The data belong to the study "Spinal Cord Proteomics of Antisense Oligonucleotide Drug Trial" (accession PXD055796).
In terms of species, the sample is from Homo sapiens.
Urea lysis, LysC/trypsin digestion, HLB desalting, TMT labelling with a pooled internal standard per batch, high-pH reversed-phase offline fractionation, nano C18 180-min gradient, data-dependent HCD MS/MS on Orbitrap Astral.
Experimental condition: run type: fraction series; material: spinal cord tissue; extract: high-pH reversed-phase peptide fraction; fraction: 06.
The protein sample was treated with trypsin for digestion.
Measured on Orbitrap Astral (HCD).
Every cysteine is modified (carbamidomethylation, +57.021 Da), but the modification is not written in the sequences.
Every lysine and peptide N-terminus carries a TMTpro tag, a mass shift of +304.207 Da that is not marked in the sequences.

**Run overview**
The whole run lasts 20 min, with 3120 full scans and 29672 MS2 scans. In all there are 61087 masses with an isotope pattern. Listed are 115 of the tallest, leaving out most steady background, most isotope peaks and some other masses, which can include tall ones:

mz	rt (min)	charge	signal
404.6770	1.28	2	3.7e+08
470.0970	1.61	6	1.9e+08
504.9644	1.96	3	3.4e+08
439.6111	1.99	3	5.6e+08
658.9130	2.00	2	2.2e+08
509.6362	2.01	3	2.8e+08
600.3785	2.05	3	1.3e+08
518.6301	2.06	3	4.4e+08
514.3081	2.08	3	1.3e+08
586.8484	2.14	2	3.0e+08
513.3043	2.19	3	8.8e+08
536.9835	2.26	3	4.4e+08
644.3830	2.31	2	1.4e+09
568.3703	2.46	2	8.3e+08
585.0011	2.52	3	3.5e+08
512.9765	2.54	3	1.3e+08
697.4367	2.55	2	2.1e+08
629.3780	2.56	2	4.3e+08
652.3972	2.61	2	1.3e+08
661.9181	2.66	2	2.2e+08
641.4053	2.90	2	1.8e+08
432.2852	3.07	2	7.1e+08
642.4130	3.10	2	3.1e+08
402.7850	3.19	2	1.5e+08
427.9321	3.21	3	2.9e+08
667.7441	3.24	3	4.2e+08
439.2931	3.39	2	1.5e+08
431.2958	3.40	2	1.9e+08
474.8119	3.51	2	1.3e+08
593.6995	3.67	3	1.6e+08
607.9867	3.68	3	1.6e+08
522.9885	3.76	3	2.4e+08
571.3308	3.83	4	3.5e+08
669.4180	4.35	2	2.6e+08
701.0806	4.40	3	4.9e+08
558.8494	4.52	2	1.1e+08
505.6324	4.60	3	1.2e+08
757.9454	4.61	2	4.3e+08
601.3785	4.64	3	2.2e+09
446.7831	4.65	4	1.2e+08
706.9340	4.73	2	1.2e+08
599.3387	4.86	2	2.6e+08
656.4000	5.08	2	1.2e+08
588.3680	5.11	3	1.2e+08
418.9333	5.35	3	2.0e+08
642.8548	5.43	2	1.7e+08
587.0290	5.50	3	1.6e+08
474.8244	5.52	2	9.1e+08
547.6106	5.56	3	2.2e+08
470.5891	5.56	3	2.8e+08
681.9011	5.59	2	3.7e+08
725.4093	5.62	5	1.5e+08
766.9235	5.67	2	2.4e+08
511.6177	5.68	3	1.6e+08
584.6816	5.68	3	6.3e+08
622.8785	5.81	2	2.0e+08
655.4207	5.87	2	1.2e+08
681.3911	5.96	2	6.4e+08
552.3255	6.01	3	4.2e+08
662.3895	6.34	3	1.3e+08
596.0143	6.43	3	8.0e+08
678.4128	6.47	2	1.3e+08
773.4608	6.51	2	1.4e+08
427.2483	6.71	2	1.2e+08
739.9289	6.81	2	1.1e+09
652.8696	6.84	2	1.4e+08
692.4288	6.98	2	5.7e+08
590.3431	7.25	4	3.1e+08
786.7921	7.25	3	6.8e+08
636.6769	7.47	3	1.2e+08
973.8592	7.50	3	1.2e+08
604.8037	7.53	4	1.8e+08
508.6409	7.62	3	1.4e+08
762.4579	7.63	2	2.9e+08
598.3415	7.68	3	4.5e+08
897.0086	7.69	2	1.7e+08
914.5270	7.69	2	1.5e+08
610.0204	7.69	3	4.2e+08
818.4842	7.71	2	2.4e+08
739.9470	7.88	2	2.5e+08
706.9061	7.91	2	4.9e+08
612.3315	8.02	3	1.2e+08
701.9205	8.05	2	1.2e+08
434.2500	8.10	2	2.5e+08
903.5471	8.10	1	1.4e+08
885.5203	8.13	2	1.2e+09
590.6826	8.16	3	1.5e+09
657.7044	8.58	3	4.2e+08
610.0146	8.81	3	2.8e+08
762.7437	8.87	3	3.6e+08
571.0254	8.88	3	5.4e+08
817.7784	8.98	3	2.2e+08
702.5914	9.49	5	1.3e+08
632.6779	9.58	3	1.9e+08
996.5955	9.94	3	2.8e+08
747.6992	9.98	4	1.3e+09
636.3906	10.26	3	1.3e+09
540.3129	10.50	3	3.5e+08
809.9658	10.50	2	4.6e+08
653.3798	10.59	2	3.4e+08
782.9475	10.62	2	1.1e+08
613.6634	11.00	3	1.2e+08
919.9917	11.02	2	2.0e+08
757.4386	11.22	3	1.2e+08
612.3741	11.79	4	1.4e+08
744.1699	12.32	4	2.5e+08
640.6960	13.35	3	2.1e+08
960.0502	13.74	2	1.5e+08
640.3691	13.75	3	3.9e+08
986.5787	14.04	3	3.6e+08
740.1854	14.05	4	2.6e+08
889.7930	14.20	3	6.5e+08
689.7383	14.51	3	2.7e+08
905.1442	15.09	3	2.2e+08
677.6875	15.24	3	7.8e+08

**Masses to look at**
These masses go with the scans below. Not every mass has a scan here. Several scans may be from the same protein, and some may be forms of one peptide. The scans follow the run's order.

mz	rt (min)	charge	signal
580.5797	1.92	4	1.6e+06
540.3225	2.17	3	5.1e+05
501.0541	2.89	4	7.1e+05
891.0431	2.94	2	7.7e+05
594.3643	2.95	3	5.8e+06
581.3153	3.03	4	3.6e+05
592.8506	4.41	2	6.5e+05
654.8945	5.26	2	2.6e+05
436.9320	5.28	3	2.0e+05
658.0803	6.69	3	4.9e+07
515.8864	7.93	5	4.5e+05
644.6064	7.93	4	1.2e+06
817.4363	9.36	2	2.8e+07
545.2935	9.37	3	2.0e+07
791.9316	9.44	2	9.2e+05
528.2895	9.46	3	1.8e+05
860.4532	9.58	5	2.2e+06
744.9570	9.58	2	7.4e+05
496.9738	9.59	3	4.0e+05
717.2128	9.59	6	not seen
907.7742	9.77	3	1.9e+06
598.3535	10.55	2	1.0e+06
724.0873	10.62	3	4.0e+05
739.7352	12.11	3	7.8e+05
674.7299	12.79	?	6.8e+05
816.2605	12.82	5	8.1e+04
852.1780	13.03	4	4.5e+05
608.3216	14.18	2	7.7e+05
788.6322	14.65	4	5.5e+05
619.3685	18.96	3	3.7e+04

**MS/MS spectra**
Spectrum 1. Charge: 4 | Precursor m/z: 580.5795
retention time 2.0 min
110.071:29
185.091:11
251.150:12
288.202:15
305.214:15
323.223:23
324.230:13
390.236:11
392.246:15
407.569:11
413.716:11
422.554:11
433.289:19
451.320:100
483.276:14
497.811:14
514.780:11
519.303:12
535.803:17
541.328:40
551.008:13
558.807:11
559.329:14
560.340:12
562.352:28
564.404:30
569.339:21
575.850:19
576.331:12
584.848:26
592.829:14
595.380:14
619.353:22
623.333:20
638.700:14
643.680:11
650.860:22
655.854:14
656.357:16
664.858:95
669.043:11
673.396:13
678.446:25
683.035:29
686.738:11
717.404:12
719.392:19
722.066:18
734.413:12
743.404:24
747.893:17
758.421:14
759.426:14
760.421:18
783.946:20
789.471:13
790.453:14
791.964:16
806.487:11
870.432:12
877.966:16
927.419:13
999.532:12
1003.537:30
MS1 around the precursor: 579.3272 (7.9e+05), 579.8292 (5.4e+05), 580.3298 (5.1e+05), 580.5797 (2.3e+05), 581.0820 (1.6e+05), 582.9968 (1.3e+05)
Possible peptides:
1) KQESSCPSQNLK selected as M+1: 0.99
Assignments: 451.320 -> y1; 564.404 -> y2; 678.446 -> y3; 433.289 -> b2²⁺; 497.811 -> b3²⁺; 541.328 -> b4²⁺; 584.848 -> b5²⁺; 664.858 -> b6²⁺; 789.471 -> y4-NH3; 576.331 -> b5-NH3²⁺; 655.854 -> b6-H2O²⁺; 747.893 -> b8-H2O²⁺; 305.214 -> intact tag; 656.357 -> b6-H2O²⁺ 13C

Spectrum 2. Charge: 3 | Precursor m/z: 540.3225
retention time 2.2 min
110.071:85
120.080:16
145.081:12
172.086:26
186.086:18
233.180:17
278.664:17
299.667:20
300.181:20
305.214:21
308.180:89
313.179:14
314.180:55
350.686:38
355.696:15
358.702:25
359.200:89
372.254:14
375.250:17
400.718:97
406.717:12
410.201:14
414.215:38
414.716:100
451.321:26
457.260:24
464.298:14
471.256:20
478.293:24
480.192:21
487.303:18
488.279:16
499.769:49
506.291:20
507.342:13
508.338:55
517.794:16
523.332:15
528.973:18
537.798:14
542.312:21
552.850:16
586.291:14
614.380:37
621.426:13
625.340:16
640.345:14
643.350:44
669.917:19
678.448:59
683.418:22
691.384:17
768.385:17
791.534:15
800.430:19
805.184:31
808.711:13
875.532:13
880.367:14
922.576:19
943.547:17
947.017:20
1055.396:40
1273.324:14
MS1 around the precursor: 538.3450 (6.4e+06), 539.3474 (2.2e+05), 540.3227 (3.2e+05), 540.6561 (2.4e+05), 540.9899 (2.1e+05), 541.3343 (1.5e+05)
Possible peptides:
1) NSHGQLGLGK: 0.99
Assignments: 451.321 -> y1; 508.338 -> y2; 621.426 -> y3; 678.448 -> y4; 791.534 -> y5; 506.291 -> b2; 643.350 -> b3; 350.686 -> b4²⁺; 414.716 -> b5²⁺; 471.256 -> b6²⁺; 499.769 -> b7²⁺; 488.279 -> b2-H2O; 625.340 -> b3-H2O; 478.293 -> a2; 110.071 -> immonium H; 305.214 -> intact tag

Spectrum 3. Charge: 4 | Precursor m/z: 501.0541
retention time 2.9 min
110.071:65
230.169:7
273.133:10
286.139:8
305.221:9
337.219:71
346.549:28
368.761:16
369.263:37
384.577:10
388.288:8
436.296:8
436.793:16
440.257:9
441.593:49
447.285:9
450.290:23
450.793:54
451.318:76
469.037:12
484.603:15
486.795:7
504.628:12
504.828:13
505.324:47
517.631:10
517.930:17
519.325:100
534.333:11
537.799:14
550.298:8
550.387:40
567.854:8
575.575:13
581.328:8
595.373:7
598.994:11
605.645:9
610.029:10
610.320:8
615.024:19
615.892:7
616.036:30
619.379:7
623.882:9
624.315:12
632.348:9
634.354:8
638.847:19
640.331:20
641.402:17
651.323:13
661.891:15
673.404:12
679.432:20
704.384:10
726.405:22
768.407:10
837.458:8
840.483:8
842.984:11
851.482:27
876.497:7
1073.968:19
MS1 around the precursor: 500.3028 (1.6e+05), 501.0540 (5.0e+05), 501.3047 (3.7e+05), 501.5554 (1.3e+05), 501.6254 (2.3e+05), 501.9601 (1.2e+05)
Possible peptides:
1) KYHIGDEVK: 0.99
Assignments: 451.318 -> y1; 550.387 -> y2; 679.432 -> y3; 851.482 -> y5; 369.263 -> b1²⁺; 450.793 -> b2²⁺; 519.325 -> b3²⁺; 346.549 -> b3³⁺; 661.891 -> b6²⁺; 441.593 -> b6³⁺; 726.405 -> b7²⁺; 484.603 -> b7³⁺; 517.631 -> b8³⁺; 595.373 -> b5-H2O²⁺; 286.139 -> internal IGD; 110.071 -> immonium H

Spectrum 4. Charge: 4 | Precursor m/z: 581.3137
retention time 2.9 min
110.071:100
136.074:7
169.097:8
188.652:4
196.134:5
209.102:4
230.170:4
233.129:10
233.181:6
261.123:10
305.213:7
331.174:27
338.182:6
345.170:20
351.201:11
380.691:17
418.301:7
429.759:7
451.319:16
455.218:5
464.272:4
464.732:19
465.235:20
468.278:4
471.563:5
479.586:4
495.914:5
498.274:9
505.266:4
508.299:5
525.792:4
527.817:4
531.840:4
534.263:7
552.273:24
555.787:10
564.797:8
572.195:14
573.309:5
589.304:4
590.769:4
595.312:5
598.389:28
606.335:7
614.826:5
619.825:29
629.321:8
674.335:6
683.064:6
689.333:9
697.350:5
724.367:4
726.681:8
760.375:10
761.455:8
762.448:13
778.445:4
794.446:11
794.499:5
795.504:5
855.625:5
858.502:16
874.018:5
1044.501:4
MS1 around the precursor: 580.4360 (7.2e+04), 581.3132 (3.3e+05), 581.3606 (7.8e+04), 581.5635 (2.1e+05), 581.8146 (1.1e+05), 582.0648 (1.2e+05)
Possible peptides:
1) SCHAPAVTQHAPYFK: 0.99
Assignments: 451.319 -> y1; 598.389 -> y2; 761.455 -> y3; 858.502 -> y4; 429.759 -> y4²⁺; 552.273 -> b2; 689.333 -> b3; 345.170 -> b3²⁺; 760.375 -> b4; 380.691 -> b4²⁺; 464.732 -> b6²⁺; 564.797 -> b8²⁺; 697.350 -> b10²⁺; 465.235 -> b10³⁺; 534.263 -> b2-H2O; 505.266 -> b7-H2O²⁺; 555.787 -> b8-H2O²⁺; 619.825 -> b9-H2O²⁺; 724.367 -> b11-NH3²⁺; 169.097 -> internal AP; 209.102 -> internal HA; 233.129 -> internal PY-CO; 261.123 -> internal PY; 110.071 -> immonium H; 136.074 -> immonium Y; 305.213 -> intact tag

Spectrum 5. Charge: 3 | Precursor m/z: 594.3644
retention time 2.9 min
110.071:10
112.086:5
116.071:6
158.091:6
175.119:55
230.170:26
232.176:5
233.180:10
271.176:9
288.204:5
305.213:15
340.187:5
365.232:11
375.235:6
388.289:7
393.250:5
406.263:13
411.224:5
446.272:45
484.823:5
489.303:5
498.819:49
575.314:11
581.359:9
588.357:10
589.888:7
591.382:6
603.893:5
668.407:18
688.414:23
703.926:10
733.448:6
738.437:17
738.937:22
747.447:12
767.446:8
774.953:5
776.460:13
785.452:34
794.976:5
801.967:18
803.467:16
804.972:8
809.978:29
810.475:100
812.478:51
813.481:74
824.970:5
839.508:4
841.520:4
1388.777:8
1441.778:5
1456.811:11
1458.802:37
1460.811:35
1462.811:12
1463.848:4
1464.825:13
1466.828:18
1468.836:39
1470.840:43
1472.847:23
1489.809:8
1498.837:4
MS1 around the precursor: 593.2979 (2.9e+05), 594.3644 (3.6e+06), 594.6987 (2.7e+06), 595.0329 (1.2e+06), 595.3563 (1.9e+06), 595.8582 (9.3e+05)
Possible peptides:
1) TTGKPIEASIR: 0.99
Assignments: 175.119 -> y1; 288.204 -> y2; 375.235 -> y3; 446.272 -> y4; 575.314 -> y5; 785.452 -> y7; 688.414 -> y10²⁺; 406.263 -> b1; 498.819 -> b4²⁺; 603.893 -> b6²⁺; 668.407 -> b7²⁺; 703.926 -> b8²⁺; 747.447 -> b9²⁺; 158.091 -> y1-NH3; 271.176 -> y2-NH3; 767.446 -> y7-H2O; 489.303 -> b2-H2O; 738.437 -> b9-H2O²⁺; 738.937 -> b9-NH3²⁺; 794.976 -> b10-H2O²⁺; 588.357 -> precursor-H2O³⁺; 340.187 -> internal PIE; 411.224 -> internal PIEA; 591.382 -> internal TGK; 112.086 -> immonium R-NH3; 305.213 -> intact tag

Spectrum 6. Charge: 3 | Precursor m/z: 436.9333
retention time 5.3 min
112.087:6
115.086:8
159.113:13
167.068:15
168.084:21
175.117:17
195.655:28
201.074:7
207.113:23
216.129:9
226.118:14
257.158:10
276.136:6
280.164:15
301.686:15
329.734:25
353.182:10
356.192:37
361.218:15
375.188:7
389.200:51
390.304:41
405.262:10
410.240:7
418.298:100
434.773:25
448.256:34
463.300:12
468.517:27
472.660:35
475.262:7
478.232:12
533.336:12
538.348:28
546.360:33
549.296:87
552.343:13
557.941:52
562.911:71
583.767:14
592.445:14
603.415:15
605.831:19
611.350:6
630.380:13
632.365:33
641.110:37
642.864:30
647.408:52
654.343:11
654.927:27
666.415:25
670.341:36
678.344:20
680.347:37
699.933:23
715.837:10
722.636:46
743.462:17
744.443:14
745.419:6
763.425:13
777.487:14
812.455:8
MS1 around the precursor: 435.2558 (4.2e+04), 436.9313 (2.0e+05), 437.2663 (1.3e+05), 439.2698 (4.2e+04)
Possible peptides:
1) IQTLTSSVR: 0.98
Assignments: 175.117 -> y1; 361.218 -> y3; 448.256 -> y4; 549.296 -> y5; 763.425 -> y7; 418.298 -> b1; 546.360 -> b2; 647.408 -> b3; 257.158 -> y2-NH3; 745.419 -> y7-H2O; 630.380 -> b3-NH3; 743.462 -> b4-NH3; 390.304 -> a1; 375.188 -> internal TSSV; 389.200 -> internal LTSS; 112.087 -> immonium R-NH3

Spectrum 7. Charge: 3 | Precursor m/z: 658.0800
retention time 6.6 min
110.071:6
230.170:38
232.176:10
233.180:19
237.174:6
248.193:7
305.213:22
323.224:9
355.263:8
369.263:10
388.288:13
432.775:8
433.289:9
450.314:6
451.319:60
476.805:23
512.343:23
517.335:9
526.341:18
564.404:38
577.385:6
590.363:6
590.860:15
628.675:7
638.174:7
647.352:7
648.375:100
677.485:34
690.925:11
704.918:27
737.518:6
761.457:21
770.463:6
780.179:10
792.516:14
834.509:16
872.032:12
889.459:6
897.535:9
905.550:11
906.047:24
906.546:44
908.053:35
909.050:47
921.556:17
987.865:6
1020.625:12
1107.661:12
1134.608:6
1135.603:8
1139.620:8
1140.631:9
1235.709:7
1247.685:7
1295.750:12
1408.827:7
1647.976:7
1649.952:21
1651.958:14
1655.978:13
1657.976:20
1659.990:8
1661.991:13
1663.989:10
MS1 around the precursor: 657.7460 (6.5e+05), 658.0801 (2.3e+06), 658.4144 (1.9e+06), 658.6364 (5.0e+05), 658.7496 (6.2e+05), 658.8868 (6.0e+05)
Possible peptides:
1) KQSVEDILK: 0.99
Assignments: 451.319 -> y1; 564.404 -> y2; 677.485 -> y3; 792.516 -> y4; 921.556 -> y5; 1020.625 -> y6; 1107.661 -> y7; 1235.709 -> y8; 737.518 -> b1; 369.263 -> b1²⁺; 433.289 -> b2²⁺; 476.805 -> b3²⁺; 526.341 -> b4²⁺; 590.860 -> b5²⁺; 1295.750 -> b6; 648.375 -> b6²⁺; 1408.827 -> b7; 704.918 -> b7²⁺; 761.457 -> b8²⁺; 517.335 -> b4-H2O²⁺; 305.213 -> intact tag

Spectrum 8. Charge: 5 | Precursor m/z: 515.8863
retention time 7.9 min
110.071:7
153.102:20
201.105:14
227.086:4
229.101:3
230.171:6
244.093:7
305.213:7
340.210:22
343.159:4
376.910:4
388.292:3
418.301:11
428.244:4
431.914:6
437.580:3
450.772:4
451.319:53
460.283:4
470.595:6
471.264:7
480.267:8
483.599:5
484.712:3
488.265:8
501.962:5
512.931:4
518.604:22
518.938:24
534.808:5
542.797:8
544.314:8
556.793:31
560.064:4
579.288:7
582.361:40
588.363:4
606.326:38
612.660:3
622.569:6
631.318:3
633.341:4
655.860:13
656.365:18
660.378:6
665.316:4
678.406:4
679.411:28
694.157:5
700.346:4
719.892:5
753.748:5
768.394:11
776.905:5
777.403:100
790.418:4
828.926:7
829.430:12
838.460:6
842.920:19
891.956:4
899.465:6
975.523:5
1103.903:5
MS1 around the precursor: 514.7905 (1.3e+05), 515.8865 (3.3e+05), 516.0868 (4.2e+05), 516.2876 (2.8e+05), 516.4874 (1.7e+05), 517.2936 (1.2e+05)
Possible peptides:
1) LYEQHHVVQDMLVPMK: 0.99
Assignments: 451.319 -> y1; 582.361 -> y2; 679.411 -> y3; 340.210 -> y3²⁺; 633.341 -> y8²⁺; 418.301 -> b1; 838.460 -> b4; 975.523 -> b5; 488.265 -> b5²⁺; 556.793 -> b6²⁺; 606.326 -> b7²⁺; 655.860 -> b8²⁺; 437.580 -> b8³⁺; 719.892 -> b9²⁺; 480.267 -> b9³⁺; 777.403 -> b10²⁺; 518.604 -> b10³⁺; 842.920 -> b11²⁺; 899.465 -> b12²⁺; 768.394 -> b10-H2O²⁺; 201.105 -> internal PM-CO; 229.101 -> internal PM; 244.093 -> internal QD; 343.159 -> internal VQD; 110.071 -> immonium H; 305.213 -> intact tag; 518.938 -> b10³⁺ 13C; 656.365 -> b8²⁺ 13C

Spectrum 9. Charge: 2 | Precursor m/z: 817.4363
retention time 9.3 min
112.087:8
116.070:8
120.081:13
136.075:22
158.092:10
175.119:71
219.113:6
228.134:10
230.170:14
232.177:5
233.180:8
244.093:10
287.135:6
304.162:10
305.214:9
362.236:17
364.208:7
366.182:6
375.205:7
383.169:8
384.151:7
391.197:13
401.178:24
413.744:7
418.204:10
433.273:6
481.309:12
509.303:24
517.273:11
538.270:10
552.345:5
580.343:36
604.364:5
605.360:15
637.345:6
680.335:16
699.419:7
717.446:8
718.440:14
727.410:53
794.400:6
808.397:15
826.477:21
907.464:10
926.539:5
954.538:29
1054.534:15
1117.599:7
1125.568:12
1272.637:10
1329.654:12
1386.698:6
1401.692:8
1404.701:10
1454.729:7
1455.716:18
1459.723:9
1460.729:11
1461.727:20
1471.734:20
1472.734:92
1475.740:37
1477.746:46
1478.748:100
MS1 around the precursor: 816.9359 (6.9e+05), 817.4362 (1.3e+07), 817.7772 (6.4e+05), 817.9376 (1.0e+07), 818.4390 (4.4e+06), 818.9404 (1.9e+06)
Possible peptides:
1) GFAFVQYVNER: 0.99
Assignments: 175.119 -> y1; 304.162 -> y2; 418.204 -> y3; 517.273 -> y4; 680.335 -> y5; 808.397 -> y6; 907.464 -> y7; 1054.534 -> y8; 1125.568 -> y9; 1272.637 -> y10; 362.236 -> b1; 509.303 -> b2; 580.343 -> b3; 727.410 -> b4; 826.477 -> b5; 954.538 -> b6; 1117.599 -> b7; 158.092 -> y1-NH3; 287.135 -> y2-NH3; 401.178 -> y3-NH3; 481.309 -> a2; 552.345 -> a3; 699.419 -> a4; 926.539 -> a6; 219.113 -> internal FA; 228.134 -> internal VQ; 244.093 -> internal NE; 366.182 -> internal FAF; 375.205 -> internal FVQ; 391.197 -> internal VQY; 538.270 -> internal FVQY; 112.087 -> immonium R-NH3; 120.081 -> immonium F; 136.075 -> immonium Y; 305.214 -> intact tag

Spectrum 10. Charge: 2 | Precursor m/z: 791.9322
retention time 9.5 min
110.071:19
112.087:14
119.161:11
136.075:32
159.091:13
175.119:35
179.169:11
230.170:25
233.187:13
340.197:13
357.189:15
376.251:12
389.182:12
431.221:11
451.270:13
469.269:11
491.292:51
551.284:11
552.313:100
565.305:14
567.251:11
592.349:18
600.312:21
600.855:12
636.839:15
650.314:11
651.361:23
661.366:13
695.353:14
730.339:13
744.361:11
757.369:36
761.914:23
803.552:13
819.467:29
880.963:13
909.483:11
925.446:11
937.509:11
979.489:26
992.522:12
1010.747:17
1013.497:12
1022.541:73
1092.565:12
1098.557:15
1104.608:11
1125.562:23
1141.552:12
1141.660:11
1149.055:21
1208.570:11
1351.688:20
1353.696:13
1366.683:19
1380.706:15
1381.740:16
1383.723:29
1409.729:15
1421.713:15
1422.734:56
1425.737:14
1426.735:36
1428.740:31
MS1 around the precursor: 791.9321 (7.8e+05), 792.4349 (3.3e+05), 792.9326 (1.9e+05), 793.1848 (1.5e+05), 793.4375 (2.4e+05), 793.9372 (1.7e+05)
Possible peptides:
1) WLNTPN(+0.98)TYLR: 0.99
Assignments: 175.119 -> y1; 451.270 -> y3; 552.313 -> y4; 979.489 -> y8; 1092.565 -> y9; 491.292 -> b1; 819.467 -> b4; 650.314 -> y5-NH3; 112.087 -> immonium R-NH3; 136.075 -> immonium Y; 159.091 -> immonium W

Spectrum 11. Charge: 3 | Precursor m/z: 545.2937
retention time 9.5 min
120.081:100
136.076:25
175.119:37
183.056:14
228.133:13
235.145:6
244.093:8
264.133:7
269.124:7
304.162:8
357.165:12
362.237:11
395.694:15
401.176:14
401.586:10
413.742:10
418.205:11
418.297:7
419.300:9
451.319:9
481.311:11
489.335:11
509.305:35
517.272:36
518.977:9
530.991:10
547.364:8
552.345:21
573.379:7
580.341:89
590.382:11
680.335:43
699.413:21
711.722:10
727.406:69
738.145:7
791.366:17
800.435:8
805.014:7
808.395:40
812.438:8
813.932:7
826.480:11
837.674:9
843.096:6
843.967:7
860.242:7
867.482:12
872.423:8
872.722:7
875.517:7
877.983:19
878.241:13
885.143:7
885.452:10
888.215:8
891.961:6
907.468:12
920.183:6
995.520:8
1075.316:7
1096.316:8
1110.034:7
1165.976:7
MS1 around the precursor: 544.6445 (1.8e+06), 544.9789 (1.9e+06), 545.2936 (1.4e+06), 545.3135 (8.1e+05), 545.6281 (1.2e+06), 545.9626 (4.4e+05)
The same neutral mass as scan 9, in a different charge state and at about the same time. The peaks in common include scan 9's b5, y1, y2, y3, y4, y5, y6 and y7.
Possible peptides:
1) GFAFVQYVNER: 0.99
Assignments: 175.119 -> y1; 304.162 -> y2; 418.205 -> y3; 517.272 -> y4; 680.335 -> y5; 808.395 -> y6; 907.468 -> y7; 362.237 -> b1; 509.305 -> b2; 580.341 -> b3; 727.406 -> b4; 826.480 -> b5; 401.176 -> y3-NH3; 791.366 -> y6-NH3; 395.694 -> y6-H2O²⁺; 481.311 -> a2; 552.345 -> a3; 699.413 -> a4; 228.133 -> internal VQ; 244.093 -> internal NE; 120.081 -> immonium F; 136.076 -> immonium Y

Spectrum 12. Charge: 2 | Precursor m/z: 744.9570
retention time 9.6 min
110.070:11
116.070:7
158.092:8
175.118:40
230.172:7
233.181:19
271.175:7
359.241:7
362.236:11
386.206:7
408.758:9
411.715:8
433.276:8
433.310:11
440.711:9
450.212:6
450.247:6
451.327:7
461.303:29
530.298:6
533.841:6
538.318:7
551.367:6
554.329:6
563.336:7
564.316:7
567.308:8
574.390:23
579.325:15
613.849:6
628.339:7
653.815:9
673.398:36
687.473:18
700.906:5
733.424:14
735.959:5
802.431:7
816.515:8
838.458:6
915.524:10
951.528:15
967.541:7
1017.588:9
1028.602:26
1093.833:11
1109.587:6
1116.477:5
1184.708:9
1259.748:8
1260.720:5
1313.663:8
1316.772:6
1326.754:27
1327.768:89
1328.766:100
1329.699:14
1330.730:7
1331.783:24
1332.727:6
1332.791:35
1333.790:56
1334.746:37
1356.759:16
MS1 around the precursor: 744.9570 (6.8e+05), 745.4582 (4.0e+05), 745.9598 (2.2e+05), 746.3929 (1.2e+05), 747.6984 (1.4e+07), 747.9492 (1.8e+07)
Possible peptides:
1) GVLLEGSGLALR: 0.99
Assignments: 175.118 -> y1; 359.241 -> y3; 673.398 -> y7; 802.431 -> y8; 915.524 -> y9; 1028.602 -> y10; 362.236 -> b1; 461.303 -> b2; 574.390 -> b3; 687.473 -> b4; 816.515 -> b5; 1017.588 -> b8; 158.092 -> y1-NH3; 271.175 -> y2-NH3; 433.310 -> a2; 735.959 -> precursor-H2O²⁺

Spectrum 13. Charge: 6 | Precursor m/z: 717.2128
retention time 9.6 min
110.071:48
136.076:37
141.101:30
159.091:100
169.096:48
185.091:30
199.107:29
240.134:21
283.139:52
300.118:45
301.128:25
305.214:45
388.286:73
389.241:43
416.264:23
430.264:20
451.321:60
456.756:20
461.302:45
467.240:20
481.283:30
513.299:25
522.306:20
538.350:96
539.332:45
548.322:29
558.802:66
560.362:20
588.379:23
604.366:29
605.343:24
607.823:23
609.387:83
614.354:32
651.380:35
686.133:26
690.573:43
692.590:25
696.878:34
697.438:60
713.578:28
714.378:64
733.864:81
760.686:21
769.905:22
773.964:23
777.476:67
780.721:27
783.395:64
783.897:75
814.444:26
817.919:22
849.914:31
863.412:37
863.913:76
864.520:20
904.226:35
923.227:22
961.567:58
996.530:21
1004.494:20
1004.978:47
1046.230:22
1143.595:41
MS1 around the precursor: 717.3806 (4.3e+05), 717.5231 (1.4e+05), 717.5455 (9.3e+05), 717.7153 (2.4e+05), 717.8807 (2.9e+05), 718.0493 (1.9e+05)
Possible peptides:
1) AFQYVETHGEVCPANWTPDSPTIKPSPAASK: 0.90
Assignments: 451.321 -> y1; 538.350 -> y2; 609.387 -> y3; 777.476 -> y5; 389.241 -> y5²⁺; 864.520 -> y6; 961.567 -> y7; 481.283 -> y7²⁺; 697.438 -> y8²⁺; 651.380 -> b3; 814.444 -> b4; 1143.595 -> b7; 733.864 -> b10²⁺; 783.395 -> b11²⁺; 863.412 -> b12²⁺; 1004.494 -> b15²⁺; 714.378 -> precursor-NH3⁶⁺; 141.101 -> internal PA-CO; 169.096 -> internal PA; 185.091 -> internal SP; 199.107 -> internal TP; 240.134 -> internal PAA; 283.139 -> internal PAN; 300.118 -> internal PDS; 301.128 -> internal NW; 110.071 -> immonium H; 136.076 -> immonium Y; 159.091 -> immonium W; 305.214 -> intact tag; 783.897 -> b11²⁺ 13C

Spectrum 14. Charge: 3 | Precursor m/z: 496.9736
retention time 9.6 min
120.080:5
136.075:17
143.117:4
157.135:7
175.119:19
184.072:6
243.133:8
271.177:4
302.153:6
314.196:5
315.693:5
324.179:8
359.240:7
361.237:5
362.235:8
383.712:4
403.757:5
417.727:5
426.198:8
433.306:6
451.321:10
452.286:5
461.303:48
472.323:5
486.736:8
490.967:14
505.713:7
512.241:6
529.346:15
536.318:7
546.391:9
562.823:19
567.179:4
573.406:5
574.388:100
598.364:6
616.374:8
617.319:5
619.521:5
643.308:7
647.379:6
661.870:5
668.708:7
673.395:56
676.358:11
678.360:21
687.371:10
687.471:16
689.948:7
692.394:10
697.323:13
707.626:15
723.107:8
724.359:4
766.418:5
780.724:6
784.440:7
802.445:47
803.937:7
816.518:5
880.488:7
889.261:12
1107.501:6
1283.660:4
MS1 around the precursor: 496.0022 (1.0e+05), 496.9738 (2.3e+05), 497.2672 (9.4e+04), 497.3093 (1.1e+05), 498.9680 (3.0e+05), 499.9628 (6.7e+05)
The same neutral mass as scan 12, in a different charge state and at about the same time. Shared peaks include scan 12's b2, b3, b4, b5, y1, y3, y7 and y8.
Possible peptides:
1) GVLLEGSGLALR: 0.99
Assignments: 175.119 -> y1; 359.240 -> y3; 472.323 -> y4; 529.346 -> y5; 616.374 -> y6; 673.395 -> y7; 802.445 -> y8; 362.235 -> b1; 461.303 -> b2; 574.388 -> b3; 687.471 -> b4; 816.518 -> b5; 271.177 -> y2-NH3; 598.364 -> y6-H2O; 433.306 -> a2; 546.391 -> a3; 490.967 -> precursor-H2O³⁺; 243.133 -> internal LE

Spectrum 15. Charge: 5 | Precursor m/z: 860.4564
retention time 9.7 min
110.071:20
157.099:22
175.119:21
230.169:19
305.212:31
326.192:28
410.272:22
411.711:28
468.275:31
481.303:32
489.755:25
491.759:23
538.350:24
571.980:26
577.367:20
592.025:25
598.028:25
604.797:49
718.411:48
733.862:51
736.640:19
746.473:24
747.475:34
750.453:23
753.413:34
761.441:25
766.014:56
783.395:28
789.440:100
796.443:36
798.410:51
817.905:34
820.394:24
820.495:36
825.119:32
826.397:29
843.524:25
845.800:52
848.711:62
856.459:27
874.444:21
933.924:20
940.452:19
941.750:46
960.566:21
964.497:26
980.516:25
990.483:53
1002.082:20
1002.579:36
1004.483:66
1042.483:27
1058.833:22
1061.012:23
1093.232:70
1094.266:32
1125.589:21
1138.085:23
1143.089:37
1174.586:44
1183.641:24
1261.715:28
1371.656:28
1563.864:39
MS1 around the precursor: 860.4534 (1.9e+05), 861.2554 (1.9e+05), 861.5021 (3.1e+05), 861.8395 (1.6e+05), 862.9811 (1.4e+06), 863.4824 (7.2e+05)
The same neutral mass as scan 13, in a different charge state and at about the same time. Recurring here: that scan's b10²⁺, b11²⁺, b15²⁺ and y2.
Possible peptides:
1) AFQYVETHGEVCPANWTPDSPTIKPSPAASK: 0.60
Assignments: 538.350 -> y2; 598.028 -> y12³⁺; 1002.579 -> y14²⁺; 733.862 -> b10²⁺; 783.395 -> b11²⁺; 1004.483 -> b15²⁺; 1174.586 -> b26³⁺; 1125.589 -> b7-H2O; 110.071 -> immonium H; 305.212 -> intact tag

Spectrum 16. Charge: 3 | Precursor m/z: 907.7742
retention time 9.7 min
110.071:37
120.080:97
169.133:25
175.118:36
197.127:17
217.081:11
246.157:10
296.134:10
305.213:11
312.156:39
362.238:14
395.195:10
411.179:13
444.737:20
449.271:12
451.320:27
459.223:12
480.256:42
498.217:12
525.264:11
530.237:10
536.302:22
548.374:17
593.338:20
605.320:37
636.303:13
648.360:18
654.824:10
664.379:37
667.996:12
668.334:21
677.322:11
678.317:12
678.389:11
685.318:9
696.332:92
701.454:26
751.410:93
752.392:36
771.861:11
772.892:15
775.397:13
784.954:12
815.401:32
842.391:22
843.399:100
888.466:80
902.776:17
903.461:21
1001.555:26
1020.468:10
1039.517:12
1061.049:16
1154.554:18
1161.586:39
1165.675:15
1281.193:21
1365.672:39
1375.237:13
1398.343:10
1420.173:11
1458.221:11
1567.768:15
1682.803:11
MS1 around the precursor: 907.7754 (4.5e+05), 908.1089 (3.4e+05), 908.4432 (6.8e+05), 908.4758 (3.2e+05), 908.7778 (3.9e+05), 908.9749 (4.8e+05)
Possible peptides:
1) GSSCFPVDTTGFCLHSAIYAAR: 0.99
Assignments: 175.118 -> y1; 246.157 -> y2; 480.256 -> y4; 593.338 -> y5; 664.379 -> y6; 751.410 -> y7; 888.466 -> y8; 444.737 -> y8²⁺; 1001.555 -> y9; 1161.586 -> y10; 654.824 -> y11²⁺; 1365.672 -> y12; 1567.768 -> y14; 1682.803 -> y15; 362.238 -> b1; 449.271 -> b2; 536.302 -> b3; 696.332 -> b4; 843.399 -> b5; 1039.517 -> b7; 1154.554 -> b8; 775.397 -> y14-H2O²⁺; 678.317 -> b4-H2O; 1020.468 -> b16-H2O²⁺; 668.334 -> a4; 815.401 -> a5; 169.133 -> internal PV-CO; 197.127 -> internal PV; 217.081 -> internal DT; 296.134 -> internal HSA; 312.156 -> internal PVD; 411.179 -> internal CLH; 459.223 -> internal FPVD; 110.071 -> immonium H; 120.080 -> immonium F; 305.213 -> intact tag

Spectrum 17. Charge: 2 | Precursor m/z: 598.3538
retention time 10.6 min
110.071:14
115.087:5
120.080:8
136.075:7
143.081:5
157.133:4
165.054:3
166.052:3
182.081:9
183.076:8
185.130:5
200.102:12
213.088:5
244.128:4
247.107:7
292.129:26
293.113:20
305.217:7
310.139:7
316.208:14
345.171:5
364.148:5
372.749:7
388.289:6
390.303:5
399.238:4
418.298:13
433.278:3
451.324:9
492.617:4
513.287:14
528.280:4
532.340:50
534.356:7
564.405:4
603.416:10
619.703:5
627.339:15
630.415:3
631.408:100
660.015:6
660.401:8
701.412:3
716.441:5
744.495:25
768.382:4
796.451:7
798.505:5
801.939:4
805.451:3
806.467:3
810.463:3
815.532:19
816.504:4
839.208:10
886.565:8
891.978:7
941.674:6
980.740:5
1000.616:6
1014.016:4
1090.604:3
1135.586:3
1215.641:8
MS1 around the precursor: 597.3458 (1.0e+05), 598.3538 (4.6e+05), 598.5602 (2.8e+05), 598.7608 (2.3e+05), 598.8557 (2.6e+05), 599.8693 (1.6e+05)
Possible peptides:
1) INVLAAQY: 0.99
Assignments: 182.081 -> y1; 310.139 -> y2; 418.298 -> b1; 532.340 -> b2; 631.408 -> b3; 744.495 -> b4; 815.532 -> b5; 886.565 -> b6; 292.129 -> y2-H2O; 293.113 -> y2-NH3; 364.148 -> y3-NH3; 798.505 -> b5-NH3; 390.303 -> a1; 603.416 -> a3; 115.087 -> internal AA-CO; 143.081 -> internal AA; 157.133 -> internal LA-CO; 185.130 -> internal LA; 200.102 -> internal AQ; 136.075 -> immonium Y; 305.217 -> intact tag

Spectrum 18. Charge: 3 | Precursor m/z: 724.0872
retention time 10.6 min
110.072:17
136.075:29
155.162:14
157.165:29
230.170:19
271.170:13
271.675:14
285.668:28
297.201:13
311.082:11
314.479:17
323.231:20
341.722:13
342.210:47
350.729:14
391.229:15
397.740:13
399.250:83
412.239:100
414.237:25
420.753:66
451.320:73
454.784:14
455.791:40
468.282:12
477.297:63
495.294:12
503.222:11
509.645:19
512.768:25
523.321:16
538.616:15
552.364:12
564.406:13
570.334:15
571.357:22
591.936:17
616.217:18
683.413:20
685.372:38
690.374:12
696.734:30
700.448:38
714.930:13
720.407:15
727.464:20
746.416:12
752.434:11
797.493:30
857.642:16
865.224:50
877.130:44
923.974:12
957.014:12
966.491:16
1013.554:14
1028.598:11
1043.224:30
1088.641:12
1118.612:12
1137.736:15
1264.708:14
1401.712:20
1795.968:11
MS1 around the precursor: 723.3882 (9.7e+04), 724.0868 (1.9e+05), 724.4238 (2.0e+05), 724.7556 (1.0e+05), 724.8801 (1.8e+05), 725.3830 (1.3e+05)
Possible peptides:
1) QHLR(+0.98)LVFDEYLK: 0.90
Assignments: 451.320 -> y1; 564.406 -> y2; 727.464 -> y3; 1118.612 -> y6; 570.334 -> b2; 285.668 -> b2²⁺; 683.413 -> b3; 342.210 -> b3²⁺; 420.753 -> b4²⁺; 477.297 -> b5²⁺; 412.239 -> b4-NH3²⁺; 468.282 -> b5-H2O²⁺; 110.072 -> immonium H; 136.075 -> immonium Y

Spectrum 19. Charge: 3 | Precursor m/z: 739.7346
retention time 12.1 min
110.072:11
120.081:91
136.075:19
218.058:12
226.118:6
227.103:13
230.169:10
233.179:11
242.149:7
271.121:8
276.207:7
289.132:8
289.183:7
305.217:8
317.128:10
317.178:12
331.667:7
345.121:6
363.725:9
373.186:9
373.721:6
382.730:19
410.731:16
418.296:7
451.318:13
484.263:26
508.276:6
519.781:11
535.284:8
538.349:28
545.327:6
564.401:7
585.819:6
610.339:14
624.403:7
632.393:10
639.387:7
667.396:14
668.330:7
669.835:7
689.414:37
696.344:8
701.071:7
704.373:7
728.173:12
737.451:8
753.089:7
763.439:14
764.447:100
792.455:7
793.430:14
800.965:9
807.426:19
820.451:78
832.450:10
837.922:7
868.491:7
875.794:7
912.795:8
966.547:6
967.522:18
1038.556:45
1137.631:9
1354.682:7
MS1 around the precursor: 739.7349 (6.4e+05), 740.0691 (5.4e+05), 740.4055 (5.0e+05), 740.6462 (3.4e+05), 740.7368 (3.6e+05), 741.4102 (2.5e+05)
Possible peptides:
1) IVDGMFAVCGVPESK: 0.99
Assignments: 451.318 -> y1; 538.349 -> y2; 667.396 -> y3; 764.447 -> y4; 382.730 -> y4²⁺; 418.296 -> b1; 632.393 -> b3; 689.414 -> b4; 820.451 -> b5; 967.522 -> b6; 1038.556 -> b7; 1137.631 -> b8; 1354.682 -> b10; 373.721 -> y4-H2O²⁺; 792.455 -> a5; 218.058 -> internal CG; 227.103 -> internal PE; 317.128 -> internal VCG; 120.081 -> immonium F

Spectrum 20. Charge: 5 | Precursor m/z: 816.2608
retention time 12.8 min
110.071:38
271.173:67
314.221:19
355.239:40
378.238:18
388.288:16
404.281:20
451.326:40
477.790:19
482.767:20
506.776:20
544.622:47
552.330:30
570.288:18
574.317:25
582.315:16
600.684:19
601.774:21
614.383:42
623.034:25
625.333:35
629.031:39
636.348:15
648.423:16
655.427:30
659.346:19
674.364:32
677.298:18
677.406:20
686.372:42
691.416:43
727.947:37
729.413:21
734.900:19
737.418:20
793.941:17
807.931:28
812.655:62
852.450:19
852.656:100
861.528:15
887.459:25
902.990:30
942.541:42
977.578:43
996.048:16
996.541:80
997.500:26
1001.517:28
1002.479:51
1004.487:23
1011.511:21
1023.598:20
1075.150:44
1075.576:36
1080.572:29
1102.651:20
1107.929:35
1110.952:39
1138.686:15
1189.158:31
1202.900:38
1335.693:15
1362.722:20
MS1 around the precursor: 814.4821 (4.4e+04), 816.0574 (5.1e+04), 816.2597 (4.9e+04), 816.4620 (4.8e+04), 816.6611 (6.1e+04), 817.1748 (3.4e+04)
Possible peptides: no reliable match

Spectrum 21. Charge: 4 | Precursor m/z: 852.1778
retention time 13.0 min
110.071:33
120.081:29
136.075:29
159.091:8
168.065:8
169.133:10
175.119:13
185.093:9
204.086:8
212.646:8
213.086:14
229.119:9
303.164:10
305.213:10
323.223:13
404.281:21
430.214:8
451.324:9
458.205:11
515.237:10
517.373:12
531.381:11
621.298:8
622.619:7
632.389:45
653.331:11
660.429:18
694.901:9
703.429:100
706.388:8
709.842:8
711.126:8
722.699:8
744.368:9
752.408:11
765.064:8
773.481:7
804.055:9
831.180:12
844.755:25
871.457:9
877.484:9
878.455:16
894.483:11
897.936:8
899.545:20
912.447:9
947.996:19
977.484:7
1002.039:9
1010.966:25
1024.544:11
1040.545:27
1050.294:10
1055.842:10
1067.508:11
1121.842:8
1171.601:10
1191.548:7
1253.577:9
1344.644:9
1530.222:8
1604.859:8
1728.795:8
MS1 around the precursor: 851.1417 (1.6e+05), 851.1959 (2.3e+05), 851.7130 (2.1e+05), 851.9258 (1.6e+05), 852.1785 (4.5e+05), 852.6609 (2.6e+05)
Possible peptides:
1) VLDAPVPDCLGVHCDFHQGLLSFYNAR selected as M+1: 0.90
Assignments: 175.119 -> y1; 1040.545 -> y9; 653.331 -> y11²⁺; 1010.966 -> y17²⁺; 1067.508 -> y18²⁺; 1253.577 -> y21²⁺; 404.281 -> b1; 517.373 -> b2; 632.389 -> b3; 703.429 -> b4; 899.545 -> b6; 912.447 -> b22³⁺; 213.086 -> internal PD; 229.119 -> internal LD; 110.071 -> immonium H; 120.081 -> immonium F; 136.075 -> immonium Y; 305.213 -> intact tag

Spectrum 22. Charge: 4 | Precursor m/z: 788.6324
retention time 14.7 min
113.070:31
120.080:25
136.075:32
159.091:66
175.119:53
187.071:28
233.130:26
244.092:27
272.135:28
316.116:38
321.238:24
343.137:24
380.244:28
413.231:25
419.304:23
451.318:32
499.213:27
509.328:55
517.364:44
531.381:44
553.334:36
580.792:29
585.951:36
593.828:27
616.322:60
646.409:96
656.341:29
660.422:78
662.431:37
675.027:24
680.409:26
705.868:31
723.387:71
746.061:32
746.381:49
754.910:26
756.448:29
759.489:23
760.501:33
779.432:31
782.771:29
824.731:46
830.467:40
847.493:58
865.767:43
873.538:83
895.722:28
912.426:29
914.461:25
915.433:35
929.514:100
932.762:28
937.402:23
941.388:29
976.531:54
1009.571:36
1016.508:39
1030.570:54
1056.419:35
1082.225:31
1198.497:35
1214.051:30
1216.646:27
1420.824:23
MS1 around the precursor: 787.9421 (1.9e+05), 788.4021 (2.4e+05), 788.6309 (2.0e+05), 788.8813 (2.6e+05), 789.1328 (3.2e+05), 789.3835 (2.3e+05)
Possible peptides:
1) VIEINPYLLGTMSGCAADCQYWER selected as M+1: 0.90
Assignments: 175.119 -> y1; 941.388 -> y6; 1056.419 -> y7; 1198.497 -> y9; 517.364 -> b2; 646.409 -> b3; 759.489 -> b4; 873.538 -> b5; 136.075 -> immonium Y; 159.091 -> immonium W

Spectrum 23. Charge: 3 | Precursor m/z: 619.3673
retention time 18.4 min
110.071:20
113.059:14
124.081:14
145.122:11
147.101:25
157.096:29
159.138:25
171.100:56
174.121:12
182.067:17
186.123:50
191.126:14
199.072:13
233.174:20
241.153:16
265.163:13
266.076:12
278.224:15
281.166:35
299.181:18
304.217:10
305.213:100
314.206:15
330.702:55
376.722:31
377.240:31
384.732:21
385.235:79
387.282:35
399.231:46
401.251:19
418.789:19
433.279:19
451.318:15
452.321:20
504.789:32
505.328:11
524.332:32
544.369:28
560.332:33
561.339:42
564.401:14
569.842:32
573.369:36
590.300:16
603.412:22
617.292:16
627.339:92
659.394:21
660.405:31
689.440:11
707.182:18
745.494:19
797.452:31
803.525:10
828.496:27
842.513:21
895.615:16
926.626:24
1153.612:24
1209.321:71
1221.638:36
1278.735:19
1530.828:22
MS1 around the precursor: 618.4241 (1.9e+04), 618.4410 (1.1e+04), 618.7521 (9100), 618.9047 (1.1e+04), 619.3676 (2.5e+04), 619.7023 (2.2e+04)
Possible peptides: no confident match

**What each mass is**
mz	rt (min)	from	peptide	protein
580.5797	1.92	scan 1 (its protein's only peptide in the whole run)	KQESSCPSQNLK selected as M+1	APPL2 (rests on one peptide)
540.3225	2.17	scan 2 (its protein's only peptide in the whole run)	NSHGQLGLGK	HERC3 (or a close relative) (rests on one peptide)
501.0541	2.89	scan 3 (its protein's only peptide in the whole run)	KYHIGDEVK	PDCD11 (rests on one peptide)
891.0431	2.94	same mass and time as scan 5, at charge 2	TTGKPIEASIR	ANXA6
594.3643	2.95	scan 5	TTGKPIEASIR	ANXA6
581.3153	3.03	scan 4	SCHAPAVTQHAPYFK	PRDX3
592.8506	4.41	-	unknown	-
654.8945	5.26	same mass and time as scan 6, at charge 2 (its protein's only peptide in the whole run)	IQTLTSSVR	POR (rests on one peptide)
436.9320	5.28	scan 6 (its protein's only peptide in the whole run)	IQTLTSSVR	POR (rests on one peptide)
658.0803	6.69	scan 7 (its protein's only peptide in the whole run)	KQSVEDILK	PGM1 (rests on one peptide)
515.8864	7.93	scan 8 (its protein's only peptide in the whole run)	LYEQHHVVQDMLVPMK	DHCR24 (rests on one peptide)
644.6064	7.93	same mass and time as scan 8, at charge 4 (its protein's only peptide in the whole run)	LYEQHHVVQDMLVPMK	DHCR24 (rests on one peptide)
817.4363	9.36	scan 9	GFAFVQYVNER	HNRNPC
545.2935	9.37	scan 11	GFAFVQYVNER	HNRNPC
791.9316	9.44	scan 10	WLNTPN(+0.98)TYLR	ADD2
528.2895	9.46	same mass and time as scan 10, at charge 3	WLNTPN(+0.98)TYLR	ADD2
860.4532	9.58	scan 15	AFQYVETHGEVCPANWTPDSPTIKPSPAASK (uncertain)	PRDX3, if the peptide is right
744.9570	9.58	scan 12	GVLLEGSGLALR	PRDX3
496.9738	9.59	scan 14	GVLLEGSGLALR	PRDX3
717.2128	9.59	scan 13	AFQYVETHGEVCPANWTPDSPTIKPSPAASK	PRDX3
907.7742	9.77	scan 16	GSSCFPVDTTGFCLHSAIYAAR	ADD2
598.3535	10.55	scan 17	INVLAAQY	DNM1L
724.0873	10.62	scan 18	QHLR(+0.98)LVFDEYLK	ANXA6
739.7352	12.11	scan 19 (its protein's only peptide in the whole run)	IVDGMFAVCGVPESK	HARS2 (rests on one peptide)
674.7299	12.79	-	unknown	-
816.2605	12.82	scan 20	unknown	-
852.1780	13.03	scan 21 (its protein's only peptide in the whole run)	VLDAPVPDCLGVHCDFHQGLLSFYNAR selected as M+1	FSD1 (rests on one peptide)
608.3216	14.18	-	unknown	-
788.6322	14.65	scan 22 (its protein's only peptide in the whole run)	VIEINPYLLGTMSGCAADCQYWER selected as M+1	PSMB8 (rests on one peptide)
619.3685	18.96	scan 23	unknown	-

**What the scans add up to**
- Scans 4, 12, 13 and 14: 3 peptides of Thioredoxin-dependent peroxide reductase, mitochondrial (PRDX3, P30048). These scans cover residues 59-73, 173-184 and 218-248 of its 256 residues. Scan 15 may belong here too.
- Scans 5 and 18: 2 peptides of Annexin A6 (ANXA6, P08133). These scans cover residues 209-231 of its 673 residues.
- Scans 10 and 16: 2 peptides of Beta-adducin (ADD2, P35612). These scans cover residues 198-219 and 433-442 of its 726 residues.